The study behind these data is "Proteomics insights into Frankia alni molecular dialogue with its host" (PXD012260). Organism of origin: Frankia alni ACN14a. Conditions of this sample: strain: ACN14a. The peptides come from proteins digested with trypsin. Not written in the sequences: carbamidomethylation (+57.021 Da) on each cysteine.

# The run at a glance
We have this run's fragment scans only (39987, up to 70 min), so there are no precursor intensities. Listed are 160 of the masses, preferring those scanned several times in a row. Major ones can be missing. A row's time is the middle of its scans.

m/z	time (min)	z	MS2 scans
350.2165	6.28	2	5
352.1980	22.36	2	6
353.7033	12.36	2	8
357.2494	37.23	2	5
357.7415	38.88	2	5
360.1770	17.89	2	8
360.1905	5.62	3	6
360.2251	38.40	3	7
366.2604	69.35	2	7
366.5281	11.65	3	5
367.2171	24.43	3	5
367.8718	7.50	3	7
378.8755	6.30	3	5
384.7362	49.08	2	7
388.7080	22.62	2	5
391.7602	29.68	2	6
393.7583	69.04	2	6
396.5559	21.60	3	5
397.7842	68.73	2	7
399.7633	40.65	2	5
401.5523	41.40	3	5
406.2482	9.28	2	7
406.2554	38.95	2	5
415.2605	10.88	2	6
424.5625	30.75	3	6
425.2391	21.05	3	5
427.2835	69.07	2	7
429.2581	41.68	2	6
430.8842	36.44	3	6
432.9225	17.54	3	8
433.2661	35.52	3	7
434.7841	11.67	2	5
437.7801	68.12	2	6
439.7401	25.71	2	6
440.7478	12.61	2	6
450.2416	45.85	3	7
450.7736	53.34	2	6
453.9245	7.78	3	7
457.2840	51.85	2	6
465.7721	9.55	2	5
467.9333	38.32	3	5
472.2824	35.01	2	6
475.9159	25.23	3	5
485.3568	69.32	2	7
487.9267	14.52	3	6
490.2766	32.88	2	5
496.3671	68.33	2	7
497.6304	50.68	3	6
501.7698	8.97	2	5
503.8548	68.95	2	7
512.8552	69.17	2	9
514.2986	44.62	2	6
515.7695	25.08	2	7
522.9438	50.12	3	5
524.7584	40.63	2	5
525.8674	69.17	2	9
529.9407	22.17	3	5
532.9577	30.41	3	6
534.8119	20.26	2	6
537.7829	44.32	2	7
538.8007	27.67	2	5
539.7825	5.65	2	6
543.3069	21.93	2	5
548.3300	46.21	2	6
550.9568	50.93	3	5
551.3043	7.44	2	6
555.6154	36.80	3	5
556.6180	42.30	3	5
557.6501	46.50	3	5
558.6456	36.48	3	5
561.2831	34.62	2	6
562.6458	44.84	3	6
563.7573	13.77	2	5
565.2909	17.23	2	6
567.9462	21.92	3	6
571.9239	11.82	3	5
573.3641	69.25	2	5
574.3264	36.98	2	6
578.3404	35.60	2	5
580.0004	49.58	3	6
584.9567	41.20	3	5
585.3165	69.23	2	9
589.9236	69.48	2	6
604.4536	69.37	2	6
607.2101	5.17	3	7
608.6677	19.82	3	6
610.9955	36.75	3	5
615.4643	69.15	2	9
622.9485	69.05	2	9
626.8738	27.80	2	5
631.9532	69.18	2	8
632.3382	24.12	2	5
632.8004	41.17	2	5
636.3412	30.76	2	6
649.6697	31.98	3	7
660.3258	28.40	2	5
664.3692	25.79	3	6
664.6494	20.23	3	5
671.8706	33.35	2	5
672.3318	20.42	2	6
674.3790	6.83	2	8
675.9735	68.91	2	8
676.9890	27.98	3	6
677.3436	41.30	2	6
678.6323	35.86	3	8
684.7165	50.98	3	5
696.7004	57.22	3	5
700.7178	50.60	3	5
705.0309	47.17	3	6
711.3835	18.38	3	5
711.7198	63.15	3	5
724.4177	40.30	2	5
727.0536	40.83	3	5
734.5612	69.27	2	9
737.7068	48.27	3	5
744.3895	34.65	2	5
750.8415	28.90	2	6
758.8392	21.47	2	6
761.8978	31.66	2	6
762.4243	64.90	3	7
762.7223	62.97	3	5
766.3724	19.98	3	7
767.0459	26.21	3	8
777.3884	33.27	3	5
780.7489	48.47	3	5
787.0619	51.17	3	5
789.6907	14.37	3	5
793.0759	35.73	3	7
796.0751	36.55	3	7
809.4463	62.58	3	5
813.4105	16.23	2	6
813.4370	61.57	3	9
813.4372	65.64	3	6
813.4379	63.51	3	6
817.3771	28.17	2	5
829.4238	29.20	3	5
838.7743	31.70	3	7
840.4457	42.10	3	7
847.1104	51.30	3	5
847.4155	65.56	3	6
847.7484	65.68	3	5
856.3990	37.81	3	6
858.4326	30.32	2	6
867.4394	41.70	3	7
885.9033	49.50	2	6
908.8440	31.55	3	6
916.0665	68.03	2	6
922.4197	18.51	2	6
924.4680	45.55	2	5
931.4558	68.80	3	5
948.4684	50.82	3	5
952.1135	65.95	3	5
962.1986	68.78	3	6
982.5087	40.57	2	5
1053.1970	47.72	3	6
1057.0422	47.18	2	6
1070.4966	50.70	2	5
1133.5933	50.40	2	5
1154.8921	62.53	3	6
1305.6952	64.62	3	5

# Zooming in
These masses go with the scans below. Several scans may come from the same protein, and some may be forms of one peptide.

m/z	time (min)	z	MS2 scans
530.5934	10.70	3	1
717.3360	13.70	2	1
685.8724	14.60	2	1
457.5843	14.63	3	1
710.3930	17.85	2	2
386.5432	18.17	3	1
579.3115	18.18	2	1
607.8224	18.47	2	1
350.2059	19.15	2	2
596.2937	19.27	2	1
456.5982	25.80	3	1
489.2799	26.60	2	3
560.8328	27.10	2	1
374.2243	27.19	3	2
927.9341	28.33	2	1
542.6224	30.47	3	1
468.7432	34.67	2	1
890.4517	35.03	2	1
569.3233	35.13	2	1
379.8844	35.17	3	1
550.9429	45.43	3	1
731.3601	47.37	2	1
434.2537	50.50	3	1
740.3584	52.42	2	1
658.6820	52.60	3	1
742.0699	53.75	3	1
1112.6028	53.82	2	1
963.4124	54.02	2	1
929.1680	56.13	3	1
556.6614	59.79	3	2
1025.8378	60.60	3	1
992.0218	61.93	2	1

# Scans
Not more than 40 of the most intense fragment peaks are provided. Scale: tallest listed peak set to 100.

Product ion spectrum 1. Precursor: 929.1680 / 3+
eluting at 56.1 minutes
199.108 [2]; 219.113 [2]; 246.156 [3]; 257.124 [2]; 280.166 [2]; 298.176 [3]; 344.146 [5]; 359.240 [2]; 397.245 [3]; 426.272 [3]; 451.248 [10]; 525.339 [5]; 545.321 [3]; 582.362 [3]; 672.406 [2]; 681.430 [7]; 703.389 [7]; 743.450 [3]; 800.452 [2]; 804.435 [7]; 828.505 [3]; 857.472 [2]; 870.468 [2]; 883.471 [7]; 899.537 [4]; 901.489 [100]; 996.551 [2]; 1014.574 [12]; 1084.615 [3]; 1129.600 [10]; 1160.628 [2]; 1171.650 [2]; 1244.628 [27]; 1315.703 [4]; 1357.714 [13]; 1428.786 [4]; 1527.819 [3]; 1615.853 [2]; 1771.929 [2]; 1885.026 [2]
Interpretation: GVKPTVVFAGQSSGLIDDIPTGTWLAR - firm, 99%
Peak labels: [(246.156, "y2+ +AR"), (359.240, "y3+ +L"), (545.321, "y4+ +W"), (703.389, "y6+ +GT"), (804.435, "y7+ +T"), (901.489, "y8+ +P"), (451.248, "y8++"), (1014.574, "y9+ +I"), (1129.600, "y10+ +D"), (1244.628, "y11+ +D"), (1357.714, "y12+ +I"), (1527.819, "y14+ +GL"), (582.362, "b6+"), (681.430, "b7+ +V"), (828.505, "b8+ +F"), (899.537, "b9+ +A"), (1084.615, "b11+ +GQ"), (1171.650, "b12+ +S"), (1315.703, "b14+ +SG"), (1428.786, "b15+ +L"), (1771.929, "b18+ +IDD"), (883.471, "y8-H2O+"), (199.108, "int(PT)"), (219.113, "int(FA)"), (257.124, "int(AGQ)"), (280.166, "int(PTV-H2O)"), (298.176, "int(PTV)"), (344.146, "int(IDD)"), (397.245, "int(PTVV)"), (426.272, "int(VKPT)")]

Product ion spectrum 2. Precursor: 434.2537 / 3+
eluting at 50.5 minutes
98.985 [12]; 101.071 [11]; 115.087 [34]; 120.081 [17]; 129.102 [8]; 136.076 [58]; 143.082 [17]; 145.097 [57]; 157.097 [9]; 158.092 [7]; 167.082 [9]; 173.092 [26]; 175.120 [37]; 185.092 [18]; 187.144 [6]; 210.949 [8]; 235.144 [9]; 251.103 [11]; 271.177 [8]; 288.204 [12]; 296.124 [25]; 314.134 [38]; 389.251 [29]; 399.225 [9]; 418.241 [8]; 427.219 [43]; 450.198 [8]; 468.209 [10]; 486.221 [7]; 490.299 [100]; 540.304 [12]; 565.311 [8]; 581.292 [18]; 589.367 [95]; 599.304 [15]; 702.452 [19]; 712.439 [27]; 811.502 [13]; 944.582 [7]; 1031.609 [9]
Interpretation: TAPSELIVTTLR - firm, 99%
Peak labels: [(175.120, "y1+ +R"), (288.204, "y2+ +L"), (389.251, "y3+ +T"), (490.299, "y4+ +T"), (589.367, "y5+ +V"), (702.452, "y6+ +I"), (944.582, "y8+ +EL"), (1031.609, "y9+ +S"), (173.092, "b2+ +TA"), (486.221, "b5+ +PSE"), (599.304, "b6+ +L"), (158.092, "y1-NH3+"), (271.177, "y2-NH3+"), (468.209, "b5-H2O+"), (581.292, "b6-H2O+"), (145.097, "a2+"), (157.097, "int(PS-CO)"), (167.082, "int(PS-H2O)"), (185.092, "int(PS)"), (296.124, "int(PSE-H2O)"), (314.134, "int(PSE)"), (427.219, "int(PSEL)"), (540.304, "int(PSELI)")]

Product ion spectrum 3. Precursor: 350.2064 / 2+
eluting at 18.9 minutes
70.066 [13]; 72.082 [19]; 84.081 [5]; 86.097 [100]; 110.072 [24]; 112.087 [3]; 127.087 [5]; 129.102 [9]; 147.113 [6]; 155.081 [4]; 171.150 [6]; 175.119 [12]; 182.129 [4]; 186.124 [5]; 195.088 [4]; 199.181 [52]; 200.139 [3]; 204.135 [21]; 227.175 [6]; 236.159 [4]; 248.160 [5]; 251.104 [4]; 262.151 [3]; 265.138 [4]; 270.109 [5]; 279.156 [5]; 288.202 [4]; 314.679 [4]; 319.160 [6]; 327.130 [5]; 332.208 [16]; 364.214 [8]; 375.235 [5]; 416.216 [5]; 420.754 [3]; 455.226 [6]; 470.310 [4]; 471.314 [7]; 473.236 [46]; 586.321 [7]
Interpretation: LIGPDGK - firm, 99%
Peak labels: [(147.113, "y1+ +K"), (204.135, "y2+ +G"), (319.160, "y3+ +D"), (416.216, "y4+ +P"), (473.236, "y5+ +G"), (586.321, "y6+ +I"), (227.175, "b2+ +LI"), (129.102, "y1-H2O+"), (186.124, "y2-H2O+"), (455.226, "y5-H2O+"), (199.181, "a2+"), (127.087, "int(GP-CO)"), (155.081, "int(GP)"), (270.109, "int(GPD)"), (327.130, "int(GPDG)"), (70.066, "imm P"), (84.081, "imm K-NH3"), (86.097, "imm L/I")]

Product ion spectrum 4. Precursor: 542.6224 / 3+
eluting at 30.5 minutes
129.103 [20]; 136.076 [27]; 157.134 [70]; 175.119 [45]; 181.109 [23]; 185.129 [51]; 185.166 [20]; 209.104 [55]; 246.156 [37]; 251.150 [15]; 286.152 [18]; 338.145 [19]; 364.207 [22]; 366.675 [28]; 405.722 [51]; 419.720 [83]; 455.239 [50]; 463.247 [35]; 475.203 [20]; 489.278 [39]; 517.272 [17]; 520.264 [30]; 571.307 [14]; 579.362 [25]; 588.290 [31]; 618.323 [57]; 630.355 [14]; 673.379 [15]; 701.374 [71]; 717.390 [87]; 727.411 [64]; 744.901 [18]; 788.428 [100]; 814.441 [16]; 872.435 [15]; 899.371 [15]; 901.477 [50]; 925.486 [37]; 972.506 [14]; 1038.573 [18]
Interpretation: HAEHLLHAVESVAGR - firm, 99%
Peak labels: [(175.119, "y1+ +R"), (489.278, "y5+"), (618.323, "y6+ +E"), (717.390, "y7+ +V"), (788.428, "y8+ +A"), (925.486, "y9+ +H"), (463.247, "y9++"), (1038.573, "y10+ +L"), (744.901, "y14++"), (209.104, "b2+ +HA"), (338.145, "b3+ +E"), (475.203, "b4+ +H"), (588.290, "b5+ +L"), (701.374, "b6+ +L"), (419.720, "b7++ +H"), (455.239, "b8++ +A"), (286.152, "y3-NH3+"), (181.109, "a2+"), (673.379, "a6+"), (251.150, "int(HL)")]

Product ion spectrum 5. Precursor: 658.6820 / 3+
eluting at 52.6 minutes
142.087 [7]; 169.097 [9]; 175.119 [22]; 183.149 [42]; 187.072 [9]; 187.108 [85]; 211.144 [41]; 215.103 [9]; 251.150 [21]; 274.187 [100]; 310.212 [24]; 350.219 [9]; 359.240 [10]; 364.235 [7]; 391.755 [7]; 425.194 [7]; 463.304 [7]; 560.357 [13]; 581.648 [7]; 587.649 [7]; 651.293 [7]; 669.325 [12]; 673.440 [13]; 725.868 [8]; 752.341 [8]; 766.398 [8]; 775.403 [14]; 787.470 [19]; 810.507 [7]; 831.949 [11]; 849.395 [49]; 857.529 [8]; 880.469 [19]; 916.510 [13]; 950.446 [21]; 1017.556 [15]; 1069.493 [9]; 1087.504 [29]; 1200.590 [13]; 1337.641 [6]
Interpretation: DVPLVIHLHTPTMMDVR - firm, 99%
Peak labels: [(175.119, "y1+ +R"), (274.187, "y2+ +V"), (651.293, "y5+ +MMD"), (752.341, "y6+ +T"), (849.395, "y7+ +P"), (950.446, "y8+ +T"), (1087.504, "y9+ +H"), (1200.590, "y10+ +L"), (1337.641, "y11+ +H"), (669.325, "y11++"), (725.868, "y12++ +I"), (775.403, "y13++ +V"), (831.949, "y14++ +L"), (880.469, "y15++ +P"), (215.103, "b2+ +DV"), (1069.493, "y9-H2O+"), (766.398, "y13-H2O++"), (187.108, "a2+"), (183.149, "int(PL-CO)"), (211.144, "int(PL)"), (251.150, "int(IH)"), (310.212, "int(VPL)"), (350.219, "int(VIH)"), (364.235, "int(IHL)"), (463.304, "int(LVIH)"), (560.357, "int(PLVIH)"), (673.440, "int(PLVIHL)")]

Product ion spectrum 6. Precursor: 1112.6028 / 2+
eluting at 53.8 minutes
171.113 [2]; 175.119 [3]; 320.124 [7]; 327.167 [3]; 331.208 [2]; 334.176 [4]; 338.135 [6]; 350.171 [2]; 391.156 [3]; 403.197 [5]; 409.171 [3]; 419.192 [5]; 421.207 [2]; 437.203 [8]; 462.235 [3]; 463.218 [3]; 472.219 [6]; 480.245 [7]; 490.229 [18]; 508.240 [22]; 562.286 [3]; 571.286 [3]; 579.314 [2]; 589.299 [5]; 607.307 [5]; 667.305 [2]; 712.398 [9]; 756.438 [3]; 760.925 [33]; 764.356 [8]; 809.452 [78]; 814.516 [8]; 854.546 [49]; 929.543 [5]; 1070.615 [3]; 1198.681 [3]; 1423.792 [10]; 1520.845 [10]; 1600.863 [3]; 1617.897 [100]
Interpretation: SSYVAVPPPQQTDPTLLVVGR - firm, 99%
Peak labels: [(175.119, "y1+ +R"), (331.208, "y3+ +VG"), (854.546, "y8+"), (1070.615, "y10+ +TD"), (1198.681, "y11+ +Q"), (1423.792, "y13+ +PQ"), (712.398, "y13++"), (1520.845, "y14+ +P"), (760.925, "y14++"), (1617.897, "y15+ +P"), (809.452, "y15++"), (338.135, "b3+ +SSY"), (437.203, "b4+ +V"), (508.240, "b5+ +A"), (607.307, "b6+ +V"), (1600.863, "y15-NH3+"), (320.124, "b3-H2O+"), (419.192, "b4-H2O+"), (490.229, "b5-H2O+"), (589.299, "b6-H2O+"), (480.245, "a5+"), (579.314, "a6+"), (171.113, "int(VA)"), (334.176, "int(YVA)"), (350.171, "int(SYV)"), (421.207, "int(SYVA)"), (667.305, "int(PPQQTD)")]

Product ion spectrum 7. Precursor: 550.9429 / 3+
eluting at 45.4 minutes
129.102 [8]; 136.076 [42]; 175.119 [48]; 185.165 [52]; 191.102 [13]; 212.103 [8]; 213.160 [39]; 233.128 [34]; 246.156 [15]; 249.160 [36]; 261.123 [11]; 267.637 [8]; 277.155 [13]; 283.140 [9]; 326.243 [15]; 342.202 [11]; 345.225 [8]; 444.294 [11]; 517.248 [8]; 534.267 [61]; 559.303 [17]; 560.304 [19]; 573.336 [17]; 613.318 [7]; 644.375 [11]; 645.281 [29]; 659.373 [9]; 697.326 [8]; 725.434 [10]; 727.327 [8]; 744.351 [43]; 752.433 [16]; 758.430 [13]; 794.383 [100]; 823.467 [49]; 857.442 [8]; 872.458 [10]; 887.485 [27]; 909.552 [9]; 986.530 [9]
Interpretation: KNTDADVIPYPFDR - good, 90%
Peak labels: [(175.119, "y1+ +R"), (534.267, "y4+ +PFD"), (267.637, "y4++"), (697.326, "y5+ +Y"), (794.383, "y6+ +P"), (645.281, "b6+"), (744.351, "b7+ +V"), (857.442, "b8+ +I"), (727.327, "b7-NH3+"), (233.128, "int(PY-CO)"), (261.123, "int(PY)"), (136.076, "imm Y")]
Probable second peptide in the scan: VLLVPNAANNAEVVAR, 3+, precursor 550.65. Ions: b2+ 213.160, y2+ 246.156, b3+ 326.243, y3+ 345.225, y4+ 444.294, y5+ 573.336, y6+ 644.375, y8+ 872.458

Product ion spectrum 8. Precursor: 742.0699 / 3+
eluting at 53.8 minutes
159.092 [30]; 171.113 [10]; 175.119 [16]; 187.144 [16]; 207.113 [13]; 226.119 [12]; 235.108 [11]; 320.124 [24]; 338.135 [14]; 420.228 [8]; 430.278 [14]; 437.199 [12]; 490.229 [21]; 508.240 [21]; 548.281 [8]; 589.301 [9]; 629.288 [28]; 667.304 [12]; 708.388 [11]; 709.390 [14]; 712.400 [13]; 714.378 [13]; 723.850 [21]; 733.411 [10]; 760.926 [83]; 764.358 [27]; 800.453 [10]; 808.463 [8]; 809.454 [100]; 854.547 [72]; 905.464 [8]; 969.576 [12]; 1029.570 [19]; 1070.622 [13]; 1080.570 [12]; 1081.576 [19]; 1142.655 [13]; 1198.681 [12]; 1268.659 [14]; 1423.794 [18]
Same neutral mass as scan 6, at another charge and at about the same time. Shared peaks include scan 6's y1+, y8+, y10+, y11+, y13+, y13++, y14++ and y15++.
Interpretation: SSYVAVPPPQQTDPTLLVVGR - firm, 99%
Peak labels: [(175.119, "y1+ +R"), (430.278, "y4+ +VVG"), (854.547, "y8+"), (969.576, "y9+ +D"), (1070.622, "y10+ +T"), (1198.681, "y11+ +Q"), (1423.794, "y13+ +PQ"), (712.400, "y13++"), (760.926, "y14++ +P"), (809.454, "y15++ +P"), (338.135, "b3+ +SSY"), (437.199, "b4+ +V"), (508.240, "b5+ +A"), (800.453, "y15-H2O++"), (320.124, "b3-H2O+"), (490.229, "b5-H2O+"), (589.301, "b6-H2O+"), (171.113, "int(VA)"), (226.119, "int(PQ)"), (420.228, "int(PPPQ)"), (548.281, "int(PPPQQ)"), (667.304, "int(PPQQTD)")]

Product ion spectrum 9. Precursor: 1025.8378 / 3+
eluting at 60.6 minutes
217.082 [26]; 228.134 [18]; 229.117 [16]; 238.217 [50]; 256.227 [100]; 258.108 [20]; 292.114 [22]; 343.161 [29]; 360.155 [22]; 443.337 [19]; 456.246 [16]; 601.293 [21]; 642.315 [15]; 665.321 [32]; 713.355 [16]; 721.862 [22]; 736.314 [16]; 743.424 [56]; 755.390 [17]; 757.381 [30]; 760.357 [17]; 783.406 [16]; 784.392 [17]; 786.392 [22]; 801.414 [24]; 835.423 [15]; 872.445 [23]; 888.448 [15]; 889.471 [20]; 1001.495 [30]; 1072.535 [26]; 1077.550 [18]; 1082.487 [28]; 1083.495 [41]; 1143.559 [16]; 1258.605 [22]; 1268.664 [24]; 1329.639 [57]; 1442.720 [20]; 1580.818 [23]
Interpretation: AGLPFDTVAEAADALAGVDLLADAAAGSAGTTDG with an M+1 precursor - good, 90%
Peak labels: [(292.114, "y3+ +TDG"), (736.314, "y9+"), (601.293, "b6+"), (801.414, "b8+ +TV"), (872.445, "b9+ +A"), (1001.495, "b10+ +E"), (1072.535, "b11+ +A"), (1143.559, "b12+ +A"), (1258.605, "b13+ +D"), (1329.639, "b14+ +A"), (1442.720, "b15+ +L"), (783.406, "b8-H2O+"), (228.134, "int(AGV)"), (258.108, "int(AAD)"), (343.161, "int(AEAA)"), (360.155, "int(PFD)")]

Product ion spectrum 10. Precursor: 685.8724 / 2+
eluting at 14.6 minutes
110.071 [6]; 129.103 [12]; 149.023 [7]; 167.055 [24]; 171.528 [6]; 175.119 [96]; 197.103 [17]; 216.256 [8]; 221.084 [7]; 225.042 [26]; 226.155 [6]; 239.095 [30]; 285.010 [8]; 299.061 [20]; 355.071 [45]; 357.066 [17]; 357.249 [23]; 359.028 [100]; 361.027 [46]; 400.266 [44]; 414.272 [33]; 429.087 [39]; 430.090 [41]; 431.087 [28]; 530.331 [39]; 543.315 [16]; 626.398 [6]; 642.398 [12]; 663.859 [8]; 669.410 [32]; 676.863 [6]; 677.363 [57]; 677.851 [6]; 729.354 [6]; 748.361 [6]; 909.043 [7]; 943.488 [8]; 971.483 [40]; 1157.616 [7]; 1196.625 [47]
Interpretation: GRVGTEELEPKR - good, 90%
Peak labels: [(175.119, "y1+ +R"), (400.266, "y3+ +PK"), (642.398, "y5+ +LE"), (1157.616, "y10+"), (729.354, "b7+"), (971.483, "b9+ +LE"), (1196.625, "b11+ +PK"), (197.103, "b2-NH3+"), (943.488, "a9+"), (676.863, "parent-H2O++"), (677.363, "parent-NH3++")]

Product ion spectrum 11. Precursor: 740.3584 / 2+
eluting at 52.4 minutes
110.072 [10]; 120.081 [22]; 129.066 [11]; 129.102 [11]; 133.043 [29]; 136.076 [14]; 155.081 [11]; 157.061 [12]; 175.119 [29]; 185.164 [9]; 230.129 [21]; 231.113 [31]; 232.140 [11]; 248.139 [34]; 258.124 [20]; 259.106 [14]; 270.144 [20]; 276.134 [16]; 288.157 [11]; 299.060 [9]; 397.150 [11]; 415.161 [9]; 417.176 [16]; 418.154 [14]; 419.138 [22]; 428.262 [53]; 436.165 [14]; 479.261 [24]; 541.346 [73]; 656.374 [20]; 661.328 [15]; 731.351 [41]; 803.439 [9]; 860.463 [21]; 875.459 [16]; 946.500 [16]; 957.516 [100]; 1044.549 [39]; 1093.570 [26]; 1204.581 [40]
Interpretation: QFCSPGFDLPVGR - firm, 99%
Peak labels: [(175.119, "y1+ +R"), (232.140, "y2+ +G"), (428.262, "y4+ +PV"), (541.346, "y5+ +L"), (656.374, "y6+ +D"), (803.439, "y7+ +F"), (860.463, "y8+ +G"), (957.516, "y9+ +P"), (479.261, "y9++"), (1044.549, "y10+ +S"), (1204.581, "y11+ +C"), (276.134, "b2+ +QF"), (436.165, "b3+ +C"), (258.124, "b2-H2O+"), (259.106, "b2-NH3+"), (418.154, "b3-H2O+"), (419.138, "b3-NH3+"), (248.139, "a2+"), (731.351, "parent-H2O++"), (155.081, "int(PG)"), (417.176, "int(PGFD)"), (120.081, "imm F"), (133.043, "imm C(cam)")]

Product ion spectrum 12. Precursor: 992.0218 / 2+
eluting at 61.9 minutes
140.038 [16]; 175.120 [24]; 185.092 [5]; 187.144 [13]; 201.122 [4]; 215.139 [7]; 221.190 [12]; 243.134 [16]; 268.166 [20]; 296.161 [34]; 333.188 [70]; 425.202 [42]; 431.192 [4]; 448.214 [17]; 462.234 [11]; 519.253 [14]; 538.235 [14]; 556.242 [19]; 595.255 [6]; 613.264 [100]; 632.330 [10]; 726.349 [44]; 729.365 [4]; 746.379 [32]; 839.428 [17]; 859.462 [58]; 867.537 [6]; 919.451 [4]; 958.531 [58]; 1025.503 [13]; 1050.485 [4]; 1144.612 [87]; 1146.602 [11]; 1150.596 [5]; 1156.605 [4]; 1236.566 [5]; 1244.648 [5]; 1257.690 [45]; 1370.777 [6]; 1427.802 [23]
Interpretation: [Gln->pyro-Glu]-QAIEMGLLWVLNLADGTR - firm, 99%
Peak labels: [(175.120, "y1+ +R"), (333.188, "y3+ +GT"), (448.214, "y4+ +D"), (519.253, "y5+ +A"), (632.330, "y6+ +L"), (746.379, "y7+ +N"), (859.462, "y8+ +L"), (958.531, "y9+ +V"), (1144.612, "y10+ +W"), (1257.690, "y11+ +L"), (1370.777, "y12+ +L"), (1427.802, "y13+ +G"), (296.161, "b3+ +[Gln->pyro-Glu]-QAI"), (425.202, "b4+ +E"), (556.242, "b5+ +M"), (613.264, "b6+ +G"), (726.349, "b7+ +L"), (839.428, "b8+ +L"), (1025.503, "b9+ +W"), (431.192, "y4-NH3+"), (538.235, "b5-H2O+"), (595.255, "b6-H2O+"), (268.166, "a3+"), (215.139, "int(IE-CO)"), (243.134, "int(IE)")]

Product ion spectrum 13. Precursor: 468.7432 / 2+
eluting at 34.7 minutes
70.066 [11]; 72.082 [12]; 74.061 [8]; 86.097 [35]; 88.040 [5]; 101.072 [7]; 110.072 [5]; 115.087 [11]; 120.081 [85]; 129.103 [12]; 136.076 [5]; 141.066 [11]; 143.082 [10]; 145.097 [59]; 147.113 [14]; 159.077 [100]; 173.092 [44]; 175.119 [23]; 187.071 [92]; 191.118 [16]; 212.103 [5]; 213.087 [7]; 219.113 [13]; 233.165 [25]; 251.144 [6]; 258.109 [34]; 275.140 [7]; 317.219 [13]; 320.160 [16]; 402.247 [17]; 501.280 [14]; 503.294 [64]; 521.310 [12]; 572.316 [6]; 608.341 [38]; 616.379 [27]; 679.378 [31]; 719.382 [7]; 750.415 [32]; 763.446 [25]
Interpretation: DAAASGFGLK - firm, 99%
Peak labels: [(147.113, "y1+ +K"), (317.219, "y3+ +GL"), (521.310, "y5+ +GF"), (608.341, "y6+ +S"), (679.378, "y7+ +A"), (750.415, "y8+ +A"), (187.071, "b2+ +DA"), (258.109, "b3+ +A"), (129.103, "y1-H2O+"), (88.040, "a1+"), (159.077, "a2+"), (115.087, "int(AA-CO)"), (143.082, "int(AA)"), (86.097, "imm L/I"), (120.081, "imm F")]
Probable second peptide in the scan: TAFITGVAR, 2+, precursor 468.27. Ions: b2+ 173.092, y1+ 175.119, b3+ 320.160, y4+ 402.247, y5+ 503.294, y6+ 616.379, y7+ 763.446

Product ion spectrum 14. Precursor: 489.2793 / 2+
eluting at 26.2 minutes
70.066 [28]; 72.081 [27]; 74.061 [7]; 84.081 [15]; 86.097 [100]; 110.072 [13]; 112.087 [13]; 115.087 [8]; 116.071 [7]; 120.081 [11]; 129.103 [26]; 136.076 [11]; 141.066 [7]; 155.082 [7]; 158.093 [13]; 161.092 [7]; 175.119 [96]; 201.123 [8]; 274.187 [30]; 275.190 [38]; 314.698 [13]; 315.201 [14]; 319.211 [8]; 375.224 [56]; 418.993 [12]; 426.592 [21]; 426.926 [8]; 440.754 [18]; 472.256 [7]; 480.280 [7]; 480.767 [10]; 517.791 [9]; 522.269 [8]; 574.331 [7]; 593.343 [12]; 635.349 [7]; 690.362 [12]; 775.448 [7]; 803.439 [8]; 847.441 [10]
Interpretation: IDRFSALR - firm, 99%
Peak labels: [(175.119, "y1+ +R"), (593.343, "y5+"), (375.224, "y6++ +R"), (690.362, "b6+"), (803.439, "b7+ +L"), (158.093, "y1-NH3+"), (847.441, "y7-NH3+"), (201.123, "a2+"), (775.448, "a7+"), (480.280, "parent-H2O++"), (480.767, "parent-NH3++"), (86.097, "imm L/I"), (112.087, "imm R-NH3"), (120.081, "imm F")]

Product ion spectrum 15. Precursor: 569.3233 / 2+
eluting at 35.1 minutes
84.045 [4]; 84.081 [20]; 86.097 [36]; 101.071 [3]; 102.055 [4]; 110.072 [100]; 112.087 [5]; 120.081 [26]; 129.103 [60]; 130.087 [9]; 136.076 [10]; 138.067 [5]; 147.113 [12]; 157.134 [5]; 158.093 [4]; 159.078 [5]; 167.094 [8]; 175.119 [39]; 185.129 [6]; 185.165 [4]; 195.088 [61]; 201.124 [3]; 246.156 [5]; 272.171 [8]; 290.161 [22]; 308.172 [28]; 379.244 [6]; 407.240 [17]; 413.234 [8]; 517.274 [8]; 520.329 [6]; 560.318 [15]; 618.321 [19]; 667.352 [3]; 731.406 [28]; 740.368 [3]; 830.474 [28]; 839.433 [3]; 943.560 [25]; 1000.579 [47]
Interpretation: HGLVLTGLGDR - firm, 99%
Peak labels: [(175.119, "y1+ +R"), (517.274, "y5+"), (618.321, "y6+ +T"), (731.406, "y7+ +L"), (830.474, "y8+ +V"), (943.560, "y9+ +L"), (1000.579, "y10+ +G"), (195.088, "b2+ +HG"), (308.172, "b3+ +L"), (407.240, "b4+ +V"), (520.329, "b5+ +L"), (158.093, "y1-NH3+"), (290.161, "b3-H2O+"), (167.094, "a2+"), (379.244, "a4+"), (560.318, "parent-H2O++"), (159.078, "int(TG)"), (86.097, "imm L/I"), (110.072, "imm H"), (112.087, "imm R-NH3")]

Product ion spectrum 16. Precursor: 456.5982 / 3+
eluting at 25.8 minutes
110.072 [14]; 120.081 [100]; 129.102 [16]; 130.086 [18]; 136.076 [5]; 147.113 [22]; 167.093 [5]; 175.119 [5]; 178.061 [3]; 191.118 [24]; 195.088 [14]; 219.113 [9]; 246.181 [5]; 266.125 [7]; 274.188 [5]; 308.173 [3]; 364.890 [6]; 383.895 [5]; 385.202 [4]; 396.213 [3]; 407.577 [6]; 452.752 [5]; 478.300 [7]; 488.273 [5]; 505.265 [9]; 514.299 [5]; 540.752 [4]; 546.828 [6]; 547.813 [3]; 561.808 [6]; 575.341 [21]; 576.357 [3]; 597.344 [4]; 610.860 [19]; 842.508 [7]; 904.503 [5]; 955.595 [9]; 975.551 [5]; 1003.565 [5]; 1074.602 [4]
Interpretation: FAGHLTRPELVK - firm, 99%
Peak labels: [(147.113, "y1+ +K"), (246.181, "y2+ +V"), (842.508, "y7+"), (955.595, "y8+ +L"), (478.300, "y8++"), (546.828, "y9++ +H"), (364.890, "y9+++"), (575.341, "y10++ +G"), (383.895, "y10+++"), (610.860, "y11++ +A"), (407.577, "y11+++"), (219.113, "b2+ +FA"), (505.265, "b9++"), (561.808, "b10++ +L"), (129.102, "y1-H2O+"), (130.086, "y1-NH3+"), (191.118, "a2+"), (167.093, "int(GH-CO)"), (195.088, "int(GH)"), (266.125, "int(AGH)"), (308.173, "int(GHL)"), (110.072, "imm H"), (120.081, "imm F")]

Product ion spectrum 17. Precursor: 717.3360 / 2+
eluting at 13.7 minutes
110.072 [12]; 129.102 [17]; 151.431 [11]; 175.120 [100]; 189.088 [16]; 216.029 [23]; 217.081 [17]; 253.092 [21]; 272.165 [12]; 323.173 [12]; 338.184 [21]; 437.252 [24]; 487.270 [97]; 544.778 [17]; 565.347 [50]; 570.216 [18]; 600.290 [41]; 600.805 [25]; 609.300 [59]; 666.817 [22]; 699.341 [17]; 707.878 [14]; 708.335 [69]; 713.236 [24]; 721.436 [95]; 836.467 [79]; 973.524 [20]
Interpretation: TDEDHDGVKVYR - firm, 99%
Peak labels: [(175.120, "y1+ +R"), (338.184, "y2+ +Y"), (437.252, "y3+ +V"), (565.347, "y4+ +K"), (721.436, "y6+ +GV"), (836.467, "y7+ +D"), (973.524, "y8+ +H"), (487.270, "y8++"), (544.778, "y9++ +D"), (609.300, "y10++ +E"), (666.817, "y11++ +D"), (217.081, "b2+ +TD"), (713.236, "b6+"), (600.290, "y10-H2O++"), (189.088, "a2+"), (708.335, "parent-H2O++"), (253.092, "int(DH)"), (110.072, "imm H")]

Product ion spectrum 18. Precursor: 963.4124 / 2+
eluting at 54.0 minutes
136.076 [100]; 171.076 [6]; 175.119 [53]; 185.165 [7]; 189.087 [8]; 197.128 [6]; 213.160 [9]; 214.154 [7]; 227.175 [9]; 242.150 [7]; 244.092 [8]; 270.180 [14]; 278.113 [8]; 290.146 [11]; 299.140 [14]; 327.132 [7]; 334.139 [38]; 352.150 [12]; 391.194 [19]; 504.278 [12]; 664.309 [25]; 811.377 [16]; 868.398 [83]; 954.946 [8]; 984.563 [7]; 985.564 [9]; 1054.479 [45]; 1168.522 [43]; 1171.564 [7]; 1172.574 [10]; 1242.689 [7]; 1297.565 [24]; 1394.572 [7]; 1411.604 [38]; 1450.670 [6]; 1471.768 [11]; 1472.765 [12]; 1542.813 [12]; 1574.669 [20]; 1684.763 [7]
Interpretation: TSYYNENWGFCLTDR - firm, 99%
Peak labels: [(175.119, "y1+ +R"), (290.146, "y2+ +D"), (391.194, "y3+ +T"), (504.278, "y4+ +L"), (664.309, "y5+ +C"), (811.377, "y6+ +F"), (868.398, "y7+ +G"), (1054.479, "y8+ +W"), (1168.522, "y9+ +N"), (1297.565, "y10+ +E"), (1411.604, "y11+ +N"), (1574.669, "y12+ +Y"), (189.087, "b2+ +TS"), (352.150, "b3+ +Y"), (1394.572, "y11-NH3+"), (171.076, "b2-H2O+"), (334.139, "b3-H2O+"), (244.092, "int(NE)"), (278.113, "int(YN)"), (299.140, "int(YY-CO)"), (327.132, "int(YY)"), (136.076, "imm Y")]

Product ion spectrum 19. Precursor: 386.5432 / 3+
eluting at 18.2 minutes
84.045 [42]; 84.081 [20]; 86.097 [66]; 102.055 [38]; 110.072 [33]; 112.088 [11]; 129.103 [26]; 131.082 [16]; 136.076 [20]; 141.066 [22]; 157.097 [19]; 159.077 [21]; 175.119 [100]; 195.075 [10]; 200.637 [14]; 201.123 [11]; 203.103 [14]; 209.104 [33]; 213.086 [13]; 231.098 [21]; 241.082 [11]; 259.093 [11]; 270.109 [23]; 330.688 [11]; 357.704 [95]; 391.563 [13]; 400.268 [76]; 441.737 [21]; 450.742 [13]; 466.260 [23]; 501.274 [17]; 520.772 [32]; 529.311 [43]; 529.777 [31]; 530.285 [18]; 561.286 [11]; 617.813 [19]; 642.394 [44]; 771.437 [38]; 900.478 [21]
Relative to scan 10, this peptide measures about 213.12 Da lighter. The peaks in common include scan 10's y1+, y3+ and y5+.
Interpretation: VGTEELEPKR - firm, 99%
Peak labels: [(175.119, "y1+ +R"), (400.268, "y3+ +PK"), (200.637, "y3++"), (529.311, "y4+ +E"), (642.394, "y5+ +L"), (771.437, "y6+ +E"), (900.478, "y7+ +E"), (450.742, "y7++"), (529.777, "y9++ +GT"), (157.097, "b2+ +VG"), (441.737, "y7-H2O++"), (520.772, "y9-H2O++"), (129.103, "a2+"), (131.082, "int(GT-CO)"), (141.066, "int(GT-H2O)"), (159.077, "int(GT)"), (203.103, "int(TE-CO)"), (213.086, "int(TE-H2O)"), (231.098, "int(TE)"), (241.082, "int(EE-H2O)"), (259.093, "int(EE)"), (84.045, "imm E-H2O"), (84.081, "imm K-NH3"), (86.097, "imm L/I"), (102.055, "imm E"), (112.088, "imm R-NH3")]

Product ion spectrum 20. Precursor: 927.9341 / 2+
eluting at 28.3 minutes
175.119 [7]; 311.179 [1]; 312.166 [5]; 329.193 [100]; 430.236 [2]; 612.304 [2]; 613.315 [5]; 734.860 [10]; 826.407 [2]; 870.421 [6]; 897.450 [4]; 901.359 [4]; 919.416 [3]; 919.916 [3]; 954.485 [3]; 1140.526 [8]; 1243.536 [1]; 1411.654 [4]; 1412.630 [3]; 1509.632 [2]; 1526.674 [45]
Interpretation: DVGDAGDRDGTALPADPGR - good, 90%
Peak labels: [(175.119, "y1+ +R"), (329.193, "y3+ +PG"), (612.304, "y6+ +PAD"), (954.485, "y10+"), (613.315, "y12++ +RD"), (734.860, "y15++ +AGD"), (870.421, "y18++ +VGD"), (901.359, "b9+"), (1243.536, "b13+"), (1411.654, "b15+ +PA"), (1526.674, "b16+ +D"), (312.166, "y3-NH3+"), (1509.632, "b16-NH3+"), (919.416, "parent-NH3++"), (919.916, "parent-NH3++ iso1")]

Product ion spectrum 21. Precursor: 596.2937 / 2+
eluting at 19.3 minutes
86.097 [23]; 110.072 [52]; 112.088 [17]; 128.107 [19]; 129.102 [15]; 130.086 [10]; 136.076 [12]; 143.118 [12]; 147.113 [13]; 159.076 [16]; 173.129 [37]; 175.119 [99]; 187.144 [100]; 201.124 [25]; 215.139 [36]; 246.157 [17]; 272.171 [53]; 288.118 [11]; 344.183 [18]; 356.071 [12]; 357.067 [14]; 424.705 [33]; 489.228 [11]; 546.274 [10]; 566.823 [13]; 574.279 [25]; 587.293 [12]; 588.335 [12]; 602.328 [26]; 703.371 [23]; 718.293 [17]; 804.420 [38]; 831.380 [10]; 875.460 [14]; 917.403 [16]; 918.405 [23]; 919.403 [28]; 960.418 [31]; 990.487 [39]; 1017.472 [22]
Interpretation: TIEICERDR - good, 90%
Peak labels: [(175.119, "y1+ +R"), (424.705, "y6++"), (489.228, "y7++ +E"), (215.139, "b2+ +TI"), (344.183, "b3+ +E"), (1017.472, "b8+"), (718.293, "y5-NH3+"), (831.380, "y6-NH3+"), (960.418, "y7-NH3+"), (187.144, "a2+"), (587.293, "parent-H2O++"), (86.097, "imm L/I"), (112.088, "imm R-NH3")]

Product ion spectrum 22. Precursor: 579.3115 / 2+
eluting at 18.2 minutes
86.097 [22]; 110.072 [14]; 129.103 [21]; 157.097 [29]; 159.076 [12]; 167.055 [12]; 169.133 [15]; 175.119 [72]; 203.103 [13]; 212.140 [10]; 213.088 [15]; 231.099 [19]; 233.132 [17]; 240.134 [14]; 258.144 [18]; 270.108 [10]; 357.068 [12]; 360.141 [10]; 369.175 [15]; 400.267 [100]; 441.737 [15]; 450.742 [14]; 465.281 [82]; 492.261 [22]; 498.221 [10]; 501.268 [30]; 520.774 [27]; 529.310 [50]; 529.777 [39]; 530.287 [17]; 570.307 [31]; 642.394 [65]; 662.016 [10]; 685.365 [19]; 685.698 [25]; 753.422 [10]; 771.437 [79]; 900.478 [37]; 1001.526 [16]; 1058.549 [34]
The same neutral mass as scan 19, in a different charge state and at about the same time. Shared peaks include scan 19's y1+, y3+, y4+, y5+, y6+, y7+, y7++ and y9++.
Interpretation: VGTEELEPKR - firm, 99%
Peak labels: [(175.119, "y1+ +R"), (400.267, "y3+ +PK"), (529.310, "y4+ +E"), (642.394, "y5+ +L"), (771.437, "y6+ +E"), (900.478, "y7+ +E"), (450.742, "y7++"), (1001.526, "y8+ +T"), (501.268, "y8++"), (1058.549, "y9+ +G"), (529.777, "y9++"), (157.097, "b2+ +VG"), (258.144, "b3+ +T"), (492.261, "b9++"), (753.422, "y6-H2O+"), (441.737, "y7-H2O++"), (520.774, "y9-H2O++"), (240.134, "b3-H2O+"), (369.175, "b4-H2O+"), (498.221, "b5-H2O+"), (129.103, "a2+"), (570.307, "parent-H2O++"), (159.076, "int(GT)"), (203.103, "int(TE-CO)"), (213.088, "int(TE-H2O)"), (231.099, "int(TE)"), (360.141, "int(TEE)"), (86.097, "imm L/I")]

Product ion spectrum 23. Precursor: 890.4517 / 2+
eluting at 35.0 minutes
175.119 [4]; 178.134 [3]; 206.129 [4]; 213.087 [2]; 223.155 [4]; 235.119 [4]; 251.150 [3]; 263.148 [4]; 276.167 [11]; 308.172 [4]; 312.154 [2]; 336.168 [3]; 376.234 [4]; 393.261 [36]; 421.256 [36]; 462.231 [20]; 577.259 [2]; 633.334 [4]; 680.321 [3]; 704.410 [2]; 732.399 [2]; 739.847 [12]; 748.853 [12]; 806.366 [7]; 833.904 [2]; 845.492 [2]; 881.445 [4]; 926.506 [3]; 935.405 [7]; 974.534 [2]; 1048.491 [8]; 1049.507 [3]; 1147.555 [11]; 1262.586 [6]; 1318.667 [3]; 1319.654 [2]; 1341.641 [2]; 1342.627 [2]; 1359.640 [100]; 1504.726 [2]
Interpretation: LGLHPDVIETQDGETR - firm, 99%
Peak labels: [(175.119, "y1+ +R"), (276.167, "y2+ +T"), (462.231, "y4+ +GE"), (577.259, "y5+ +D"), (806.366, "y7+ +TQ"), (935.405, "y8+ +E"), (1048.491, "y9+ +I"), (1147.555, "y10+ +V"), (1262.586, "y11+ +D"), (1359.640, "y12+ +P"), (680.321, "y12++"), (748.853, "y13++ +H"), (833.904, "y15++ +GL"), (421.256, "b4+"), (633.334, "b6+ +PD"), (732.399, "b7+ +V"), (845.492, "b8+ +I"), (974.534, "b9+ +E"), (1318.667, "b12+ +TQD"), (1504.726, "b14+ +GE"), (1341.641, "y12-H2O+"), (739.847, "y13-H2O++"), (393.261, "a4+"), (704.410, "a7+"), (881.445, "parent-H2O++"), (213.087, "int(PD)"), (223.155, "int(LH-CO)"), (235.119, "int(HP)"), (251.150, "int(LH)"), (308.172, "int(GLH)"), (312.154, "int(PDV)")]

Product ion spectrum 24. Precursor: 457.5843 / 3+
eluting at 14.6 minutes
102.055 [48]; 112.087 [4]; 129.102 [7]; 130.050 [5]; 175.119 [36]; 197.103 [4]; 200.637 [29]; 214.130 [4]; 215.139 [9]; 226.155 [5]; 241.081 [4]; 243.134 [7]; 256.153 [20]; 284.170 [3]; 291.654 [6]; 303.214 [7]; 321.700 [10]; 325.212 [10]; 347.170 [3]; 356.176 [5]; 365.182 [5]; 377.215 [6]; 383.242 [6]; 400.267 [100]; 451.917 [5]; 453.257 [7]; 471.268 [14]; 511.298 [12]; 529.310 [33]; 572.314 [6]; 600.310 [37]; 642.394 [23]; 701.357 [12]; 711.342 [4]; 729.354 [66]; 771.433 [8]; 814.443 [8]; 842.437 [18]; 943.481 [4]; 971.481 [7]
The same neutral mass as scan 10, in a different charge state and at about the same time. Recurring here: that scan's b7+, b9+, y1+, y3+ and y5+.
Interpretation: GRVGTEELEPKR - firm, 99%
Peak labels: [(175.119, "y1+ +R"), (303.214, "y2+ +K"), (400.267, "y3+ +P"), (200.637, "y3++"), (529.310, "y4+ +E"), (642.394, "y5+ +L"), (321.700, "y5++"), (771.433, "y6+ +E"), (214.130, "b2+ +GR"), (471.268, "b5+ +VGT"), (600.310, "b6+ +E"), (729.354, "b7+ +E"), (365.182, "b7++"), (842.437, "b8+ +L"), (971.481, "b9+ +E"), (383.242, "y3-NH3+"), (511.298, "y4-H2O+"), (256.153, "y4-H2O++"), (377.215, "y6-H2O++"), (197.103, "b2-NH3+"), (453.257, "b5-H2O+"), (291.654, "b6-H2O++"), (711.342, "b7-H2O+"), (356.176, "b7-H2O++"), (572.314, "a6+"), (701.357, "a7+"), (814.443, "a8+"), (943.481, "a9+"), (215.139, "int(EL-CO)"), (226.155, "int(PK)"), (243.134, "int(EL)"), (102.055, "imm E"), (112.087, "imm R-NH3")]

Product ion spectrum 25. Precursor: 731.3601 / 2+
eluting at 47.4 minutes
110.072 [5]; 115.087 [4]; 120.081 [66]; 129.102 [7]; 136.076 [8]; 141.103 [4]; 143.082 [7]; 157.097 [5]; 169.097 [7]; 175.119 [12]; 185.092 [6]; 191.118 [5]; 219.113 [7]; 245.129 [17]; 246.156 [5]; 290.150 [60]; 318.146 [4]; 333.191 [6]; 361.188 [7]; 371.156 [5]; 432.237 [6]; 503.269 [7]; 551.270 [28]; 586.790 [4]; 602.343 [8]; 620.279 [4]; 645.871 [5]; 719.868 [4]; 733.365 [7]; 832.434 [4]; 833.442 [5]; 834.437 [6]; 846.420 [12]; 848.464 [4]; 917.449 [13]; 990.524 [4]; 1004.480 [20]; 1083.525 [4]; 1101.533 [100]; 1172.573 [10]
Interpretation: AAFAPSADEVAWAR - firm, 99%
Peak labels: [(175.119, "y1+ +R"), (246.156, "y2+ +A"), (432.237, "y3+ +W"), (503.269, "y4+ +A"), (602.343, "y5+ +V"), (846.420, "y7+ +DE"), (917.449, "y8+ +A"), (1004.480, "y9+ +S"), (1101.533, "y10+ +P"), (551.270, "y10++"), (1172.573, "y11+ +A"), (586.790, "y11++"), (143.082, "b2+ +AA"), (290.150, "b3+ +F"), (361.188, "b4+ +A"), (1083.525, "y10-H2O+"), (115.087, "a2+"), (333.191, "a4+"), (141.103, "int(AP-CO)"), (157.097, "int(PS-CO)"), (169.097, "int(AP)"), (185.092, "int(PS)"), (191.118, "int(AF-CO)"), (219.113, "int(AF)"), (371.156, "int(PSAD)"), (120.081, "imm F")]

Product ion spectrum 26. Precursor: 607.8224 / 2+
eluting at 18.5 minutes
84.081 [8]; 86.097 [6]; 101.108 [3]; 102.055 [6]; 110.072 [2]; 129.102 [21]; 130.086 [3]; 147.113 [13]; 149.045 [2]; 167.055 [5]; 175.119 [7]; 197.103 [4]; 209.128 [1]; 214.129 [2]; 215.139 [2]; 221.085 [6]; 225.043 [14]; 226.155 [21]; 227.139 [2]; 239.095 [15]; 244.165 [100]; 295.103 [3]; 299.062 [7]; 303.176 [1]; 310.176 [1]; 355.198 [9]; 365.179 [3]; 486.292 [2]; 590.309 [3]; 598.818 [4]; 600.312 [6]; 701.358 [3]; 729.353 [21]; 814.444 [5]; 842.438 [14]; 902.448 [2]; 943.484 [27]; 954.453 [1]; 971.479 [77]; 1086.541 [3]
Relative to scan 10, this peptide measures about 156.10 Da lighter. Recurring here: scan 10's b7+ and b9+. Moved by the same mass: scan 10's y3+ to 244.165 (y2+ here), y5+ to 486.292 (y4+ here).
Interpretation: GRVGTEELEPK - firm, 99%
Peak labels: [(147.113, "y1+ +K"), (244.165, "y2+ +P"), (486.292, "y4+ +LE"), (902.448, "y8+"), (214.129, "b2+ +GR"), (600.312, "b6+"), (729.353, "b7+ +E"), (365.179, "b7++"), (842.438, "b8+ +L"), (971.479, "b9+ +E"), (129.102, "y1-H2O+"), (130.086, "y1-NH3+"), (226.155, "y2-H2O+"), (227.139, "y2-NH3+"), (355.198, "y3-H2O+"), (197.103, "b2-NH3+"), (954.453, "b9-NH3+"), (701.358, "a7+"), (814.444, "a8+"), (943.484, "a9+"), (598.818, "parent-H2O++"), (84.081, "imm K-NH3"), (86.097, "imm L/I"), (101.108, "imm K"), (102.055, "imm E")]

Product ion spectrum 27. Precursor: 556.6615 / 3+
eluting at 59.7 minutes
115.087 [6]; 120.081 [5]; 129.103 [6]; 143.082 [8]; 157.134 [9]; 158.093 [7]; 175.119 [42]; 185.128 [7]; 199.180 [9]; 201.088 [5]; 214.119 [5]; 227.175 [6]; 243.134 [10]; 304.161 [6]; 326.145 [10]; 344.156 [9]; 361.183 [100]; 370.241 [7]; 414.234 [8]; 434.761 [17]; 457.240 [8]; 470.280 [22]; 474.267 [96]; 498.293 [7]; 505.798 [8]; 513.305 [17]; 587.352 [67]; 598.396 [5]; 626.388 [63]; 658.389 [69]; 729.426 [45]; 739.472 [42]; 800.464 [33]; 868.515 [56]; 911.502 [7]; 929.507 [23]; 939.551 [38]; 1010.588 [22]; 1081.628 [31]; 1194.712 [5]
Interpretation: KGLDVLIEAAALLGER - firm, 99%
Peak labels: [(175.119, "y1+ +R"), (304.161, "y2+ +E"), (361.183, "y3+ +G"), (474.267, "y4+ +L"), (587.352, "y5+ +L"), (658.389, "y6+ +A"), (729.426, "y7+ +A"), (800.464, "y8+ +A"), (929.507, "y9+ +E"), (414.234, "b4+"), (513.305, "b5+ +V"), (626.388, "b6+ +L"), (739.472, "b7+ +I"), (370.241, "b7++"), (868.515, "b8+ +E"), (434.761, "b8++"), (939.551, "b9+ +A"), (470.280, "b9++"), (1010.588, "b10+ +A"), (505.798, "b10++"), (1081.628, "b11+ +A"), (1194.712, "b12+ +L"), (158.093, "y1-NH3+"), (344.156, "y3-NH3+"), (457.240, "y4-NH3+"), (911.502, "y9-H2O+"), (598.396, "a6+"), (115.087, "int(AA-CO)"), (143.082, "int(AA)"), (157.134, "int(AL-CO)"), (185.128, "int(AL)"), (199.180, "int(LI-CO)"), (201.088, "int(EA)"), (214.119, "int(AAA)"), (227.175, "int(LI)"), (243.134, "int(IE)")]

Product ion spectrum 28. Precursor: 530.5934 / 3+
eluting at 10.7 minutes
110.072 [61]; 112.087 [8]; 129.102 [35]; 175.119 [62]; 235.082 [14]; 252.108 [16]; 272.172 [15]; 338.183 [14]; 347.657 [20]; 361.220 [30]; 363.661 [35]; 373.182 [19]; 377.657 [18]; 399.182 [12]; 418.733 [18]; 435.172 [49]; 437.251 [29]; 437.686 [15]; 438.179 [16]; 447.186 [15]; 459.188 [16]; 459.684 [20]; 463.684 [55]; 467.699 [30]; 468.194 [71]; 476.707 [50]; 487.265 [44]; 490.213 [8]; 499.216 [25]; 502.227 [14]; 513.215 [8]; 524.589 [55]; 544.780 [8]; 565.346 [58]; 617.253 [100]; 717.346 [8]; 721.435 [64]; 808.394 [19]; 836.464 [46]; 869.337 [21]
Against scan 17, the neutral mass is about 156.10 Da heavier. Shared peaks include that scan's y1+, y2+, y3+, y4+, y6+, y7+, y8++ and y9++. Shifted by that mass: scan 17's b2+ to 373.182 (b3+ here), b6+ to 869.337 (b7+ here).
Interpretation: RTDEDHDGVKVYR - firm, 99%
Peak labels: [(175.119, "y1+ +R"), (338.183, "y2+ +Y"), (437.251, "y3+ +V"), (565.346, "y4+ +K"), (721.435, "y6+ +GV"), (361.220, "y6++"), (836.464, "y7+ +D"), (418.733, "y7++"), (487.265, "y8++ +H"), (544.780, "y9++ +D"), (373.182, "b3+ +RTD"), (502.227, "b4+ +E"), (617.253, "b5+ +D"), (377.657, "b6++ +H"), (869.337, "b7+ +D"), (435.172, "b7++"), (463.684, "b8++ +G"), (513.215, "b9++ +V"), (524.589, "parent-H2O+++"), (110.072, "imm H"), (112.087, "imm R-NH3")]

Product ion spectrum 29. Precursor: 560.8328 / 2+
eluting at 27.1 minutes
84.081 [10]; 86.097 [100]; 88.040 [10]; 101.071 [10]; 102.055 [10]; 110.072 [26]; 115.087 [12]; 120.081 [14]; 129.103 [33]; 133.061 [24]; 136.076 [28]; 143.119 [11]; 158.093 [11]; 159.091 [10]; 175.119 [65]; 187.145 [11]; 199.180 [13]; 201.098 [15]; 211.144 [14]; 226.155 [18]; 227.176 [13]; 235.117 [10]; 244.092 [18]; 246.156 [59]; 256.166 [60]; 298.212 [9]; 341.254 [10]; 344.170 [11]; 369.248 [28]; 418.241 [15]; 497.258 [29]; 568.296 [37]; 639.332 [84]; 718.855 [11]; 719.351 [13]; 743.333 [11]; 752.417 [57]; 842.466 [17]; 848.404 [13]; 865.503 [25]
Interpretation: AAILLAAGAHGR - firm, 99%
Peak labels: [(175.119, "y1+ +R"), (497.258, "y5+"), (568.296, "y6+ +A"), (639.332, "y7+ +A"), (752.417, "y8+ +L"), (865.503, "y9+ +L"), (256.166, "b3+ +AAI"), (369.248, "b4+ +L"), (158.093, "y1-NH3+"), (115.087, "a2+"), (341.254, "a4+"), (199.180, "int(IL-CO)"), (227.176, "int(IL)"), (298.212, "int(AIL)"), (86.097, "imm L/I"), (110.072, "imm H")]

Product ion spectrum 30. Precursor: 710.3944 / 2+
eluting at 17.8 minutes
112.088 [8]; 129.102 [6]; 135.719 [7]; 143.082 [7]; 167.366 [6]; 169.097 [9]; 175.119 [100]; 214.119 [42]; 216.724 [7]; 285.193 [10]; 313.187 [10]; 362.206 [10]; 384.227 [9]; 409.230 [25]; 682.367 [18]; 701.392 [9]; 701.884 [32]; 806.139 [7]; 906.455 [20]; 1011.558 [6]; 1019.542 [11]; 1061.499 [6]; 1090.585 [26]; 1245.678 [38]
Interpretation: AAAVALAETGRPHR - good, 90%
Peak labels: [(175.119, "y1+ +R"), (409.230, "y3+ +PH"), (143.082, "b2+ +AA"), (214.119, "b3+ +A"), (313.187, "b4+ +V"), (384.227, "b5+ +A"), (1011.558, "b11+"), (1245.678, "b13+ +PH"), (906.455, "y8-NH3+"), (1019.542, "y9-NH3+"), (285.193, "a4+"), (701.392, "parent-H2O++"), (701.884, "parent-NH3++"), (112.088, "imm R-NH3")]

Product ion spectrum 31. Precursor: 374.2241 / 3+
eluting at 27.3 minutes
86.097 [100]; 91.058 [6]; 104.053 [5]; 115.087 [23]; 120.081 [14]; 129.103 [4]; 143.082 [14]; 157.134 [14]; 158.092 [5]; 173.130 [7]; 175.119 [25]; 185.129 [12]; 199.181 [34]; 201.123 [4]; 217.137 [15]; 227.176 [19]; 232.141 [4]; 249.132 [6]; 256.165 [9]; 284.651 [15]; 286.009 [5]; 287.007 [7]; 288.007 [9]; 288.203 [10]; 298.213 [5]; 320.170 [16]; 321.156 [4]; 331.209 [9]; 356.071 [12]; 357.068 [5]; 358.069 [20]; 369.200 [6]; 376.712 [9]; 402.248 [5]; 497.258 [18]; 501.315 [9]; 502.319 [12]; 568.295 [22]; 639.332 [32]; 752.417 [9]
The same neutral mass as scan 29, in a different charge state and at about the same time. Shared peaks include that scan's b3+, y1+, y5+, y6+, y7+ and y8+.
Interpretation: AAILLAAGAHGR - firm, 99%
Peak labels: [(175.119, "y1+ +R"), (232.141, "y2+ +G"), (369.200, "y3+ +H"), (497.258, "y5+ +GA"), (249.132, "y5++"), (568.295, "y6+ +A"), (284.651, "y6++"), (639.332, "y7+ +A"), (320.170, "y7++"), (752.417, "y8+ +L"), (376.712, "y8++"), (143.082, "b2+ +AA"), (256.165, "b3+ +I"), (158.092, "y1-NH3+"), (115.087, "a2+"), (157.134, "int(AI-CO)"), (185.129, "int(AI)"), (199.181, "int(IL-CO)"), (227.176, "int(IL)"), (298.213, "int(AIL)"), (86.097, "imm L/I")]

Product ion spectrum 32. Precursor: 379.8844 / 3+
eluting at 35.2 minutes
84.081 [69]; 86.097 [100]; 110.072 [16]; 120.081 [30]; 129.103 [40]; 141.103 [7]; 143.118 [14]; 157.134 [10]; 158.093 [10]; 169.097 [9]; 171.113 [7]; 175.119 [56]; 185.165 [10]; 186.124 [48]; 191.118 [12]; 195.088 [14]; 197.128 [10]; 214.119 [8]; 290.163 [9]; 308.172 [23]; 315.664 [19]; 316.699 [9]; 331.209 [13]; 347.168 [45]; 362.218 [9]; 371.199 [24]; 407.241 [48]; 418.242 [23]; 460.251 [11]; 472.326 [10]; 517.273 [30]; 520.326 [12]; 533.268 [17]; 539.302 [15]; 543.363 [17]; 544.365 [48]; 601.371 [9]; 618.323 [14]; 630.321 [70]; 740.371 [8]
The same neutral mass as scan 15, at another charge and at about the same time. Shared peaks include scan 15's b2+, b3+, b4+, b5+, y1+, y5+ and y6+.
Interpretation: HGLVLTGLGDR - firm, 99%
Peak labels: [(175.119, "y1+ +R"), (347.168, "y3+ +GD"), (460.251, "y4+ +L"), (517.273, "y5+ +G"), (618.323, "y6+ +T"), (195.088, "b2+ +HG"), (308.172, "b3+ +L"), (407.241, "b4+ +V"), (520.326, "b5+ +L"), (158.093, "y1-NH3+"), (290.163, "b3-H2O+"), (143.118, "int(GL-CO)"), (171.113, "int(GL)"), (86.097, "imm L/I"), (110.072, "imm H")]

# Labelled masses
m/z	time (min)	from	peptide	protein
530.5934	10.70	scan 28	RTDEDHDGVKVYR	Glycosyl transferase (Q0RPI0)
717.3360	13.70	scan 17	TDEDHDGVKVYR	Glycosyl transferase (Q0RPI0)
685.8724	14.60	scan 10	GRVGTEELEPKR	Glycosyl transferase (Q0RPI0)
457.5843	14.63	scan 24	GRVGTEELEPKR	Glycosyl transferase (Q0RPI0)
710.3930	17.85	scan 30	AAAVALAETGRPHR	Polysaccharide biosynthesis protein with aminopeptidase-like domain (Q0RCG0)
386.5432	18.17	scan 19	VGTEELEPKR	Glycosyl transferase (Q0RPI0)
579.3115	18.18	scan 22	VGTEELEPKR	Glycosyl transferase (Q0RPI0)
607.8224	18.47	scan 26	GRVGTEELEPK	Glycosyl transferase (Q0RPI0)
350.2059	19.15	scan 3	LIGPDGK	Polysaccharide biosynthesis protein with aminopeptidase-like domain (Q0RCG0)
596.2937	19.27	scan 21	TIEICERDR	Polysaccharide biosynthesis protein with aminopeptidase-like domain (Q0RCG0)
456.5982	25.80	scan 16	FAGHLTRPELVK	Glycosyl transferase (Q0RPI0)
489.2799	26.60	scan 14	IDRFSALR	Glycosyl transferase (Q0RPI0)
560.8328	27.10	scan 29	AAILLAAGAHGR	citE
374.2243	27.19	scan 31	AAILLAAGAHGR	citE
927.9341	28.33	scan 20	DVGDAGDRDGTALPADPGR	Polysaccharide biosynthesis protein with aminopeptidase-like domain (Q0RCG0)
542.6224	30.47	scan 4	HAEHLLHAVESVAGR	citE
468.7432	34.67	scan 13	DAAASGFGLK	citE
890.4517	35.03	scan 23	LGLHPDVIETQDGETR	Glycosyl transferase (Q0RPI0)
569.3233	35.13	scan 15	HGLVLTGLGDR	Polysaccharide biosynthesis protein with aminopeptidase-like domain (Q0RCG0)
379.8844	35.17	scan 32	HGLVLTGLGDR	Polysaccharide biosynthesis protein with aminopeptidase-like domain (Q0RCG0)
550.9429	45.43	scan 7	KNTDADVIPYPFDR	Glycosyl transferase (Q0RPI0)
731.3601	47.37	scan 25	AAFAPSADEVAWAR	citE
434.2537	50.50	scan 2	TAPSELIVTTLR	Glycosyl transferase (Q0RPI0)
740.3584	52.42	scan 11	QFCSPGFDLPVGR	Polysaccharide biosynthesis protein with aminopeptidase-like domain (Q0RCG0)
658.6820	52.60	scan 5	DVPLVIHLHTPTMMDVR	Glycosyl transferase (Q0RPI0)
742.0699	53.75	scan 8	SSYVAVPPPQQTDPTLLVVGR	Glycosyl transferase (Q0RPI0)
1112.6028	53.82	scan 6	SSYVAVPPPQQTDPTLLVVGR	Glycosyl transferase (Q0RPI0)
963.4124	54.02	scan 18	TSYYNENWGFCLTDR	Polysaccharide biosynthesis protein with aminopeptidase-like domain (Q0RCG0)
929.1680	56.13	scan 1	GVKPTVVFAGQSSGLIDDIPTGTWLAR	Glycosyl transferase (Q0RPI0)
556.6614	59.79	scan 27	KGLDVLIEAAALLGER	Glycosyl transferase (Q0RPI0)
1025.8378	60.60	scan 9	AGLPFDTVAEAADALAGVDLLADAAAGSAGTTDG with an M+1 precursor	Polysaccharide biosynthesis protein with aminopeptidase-like domain (Q0RCG0)
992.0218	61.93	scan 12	[Gln->pyro-Glu]-QAIEMGLLWVLNLADGTR	Polysaccharide biosynthesis protein with aminopeptidase-like domain (Q0RCG0)

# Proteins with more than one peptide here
- Scans 1, 2, 5, 6, 7, 8, 10, 14, 16, 17, 19, 22, 23, 24, 26, 27 and 28: 14 peptides of Glycosyl transferase (FRAAL1901, Q0RPI0). These scans cover residues 48-60, 106-121, 130-146, 162-169, 174-185, 192-226, 231-273, 284-295 and 376-387 of its 417 residues.
- Scans 3, 9, 11, 12, 15, 18, 20, 21, 30 and 32: 9 peptides of Polysaccharide biosynthesis protein with aminopeptidase-like domain (FRAAL6242, Q0RCG0). These scans cover residues 28-46, 111-117, 163-177, 280-290, 308-321, 334-346, 383-391, 420-437 and 446-479 of its 479 residues.
- Scans 4, 13, 25, 29 and 31: 4 peptides of Citrate lyase beta chain (PRO-3S)-CITE (CITRASE) (CITRATASE) (CITRITASE) (CITRIDESMOLASE) (CITRASE ALDOLASE) (citE, Q0RL44). These scans cover residues 190-201, 223-232, 245-258 and 286-300 of its 300 residues.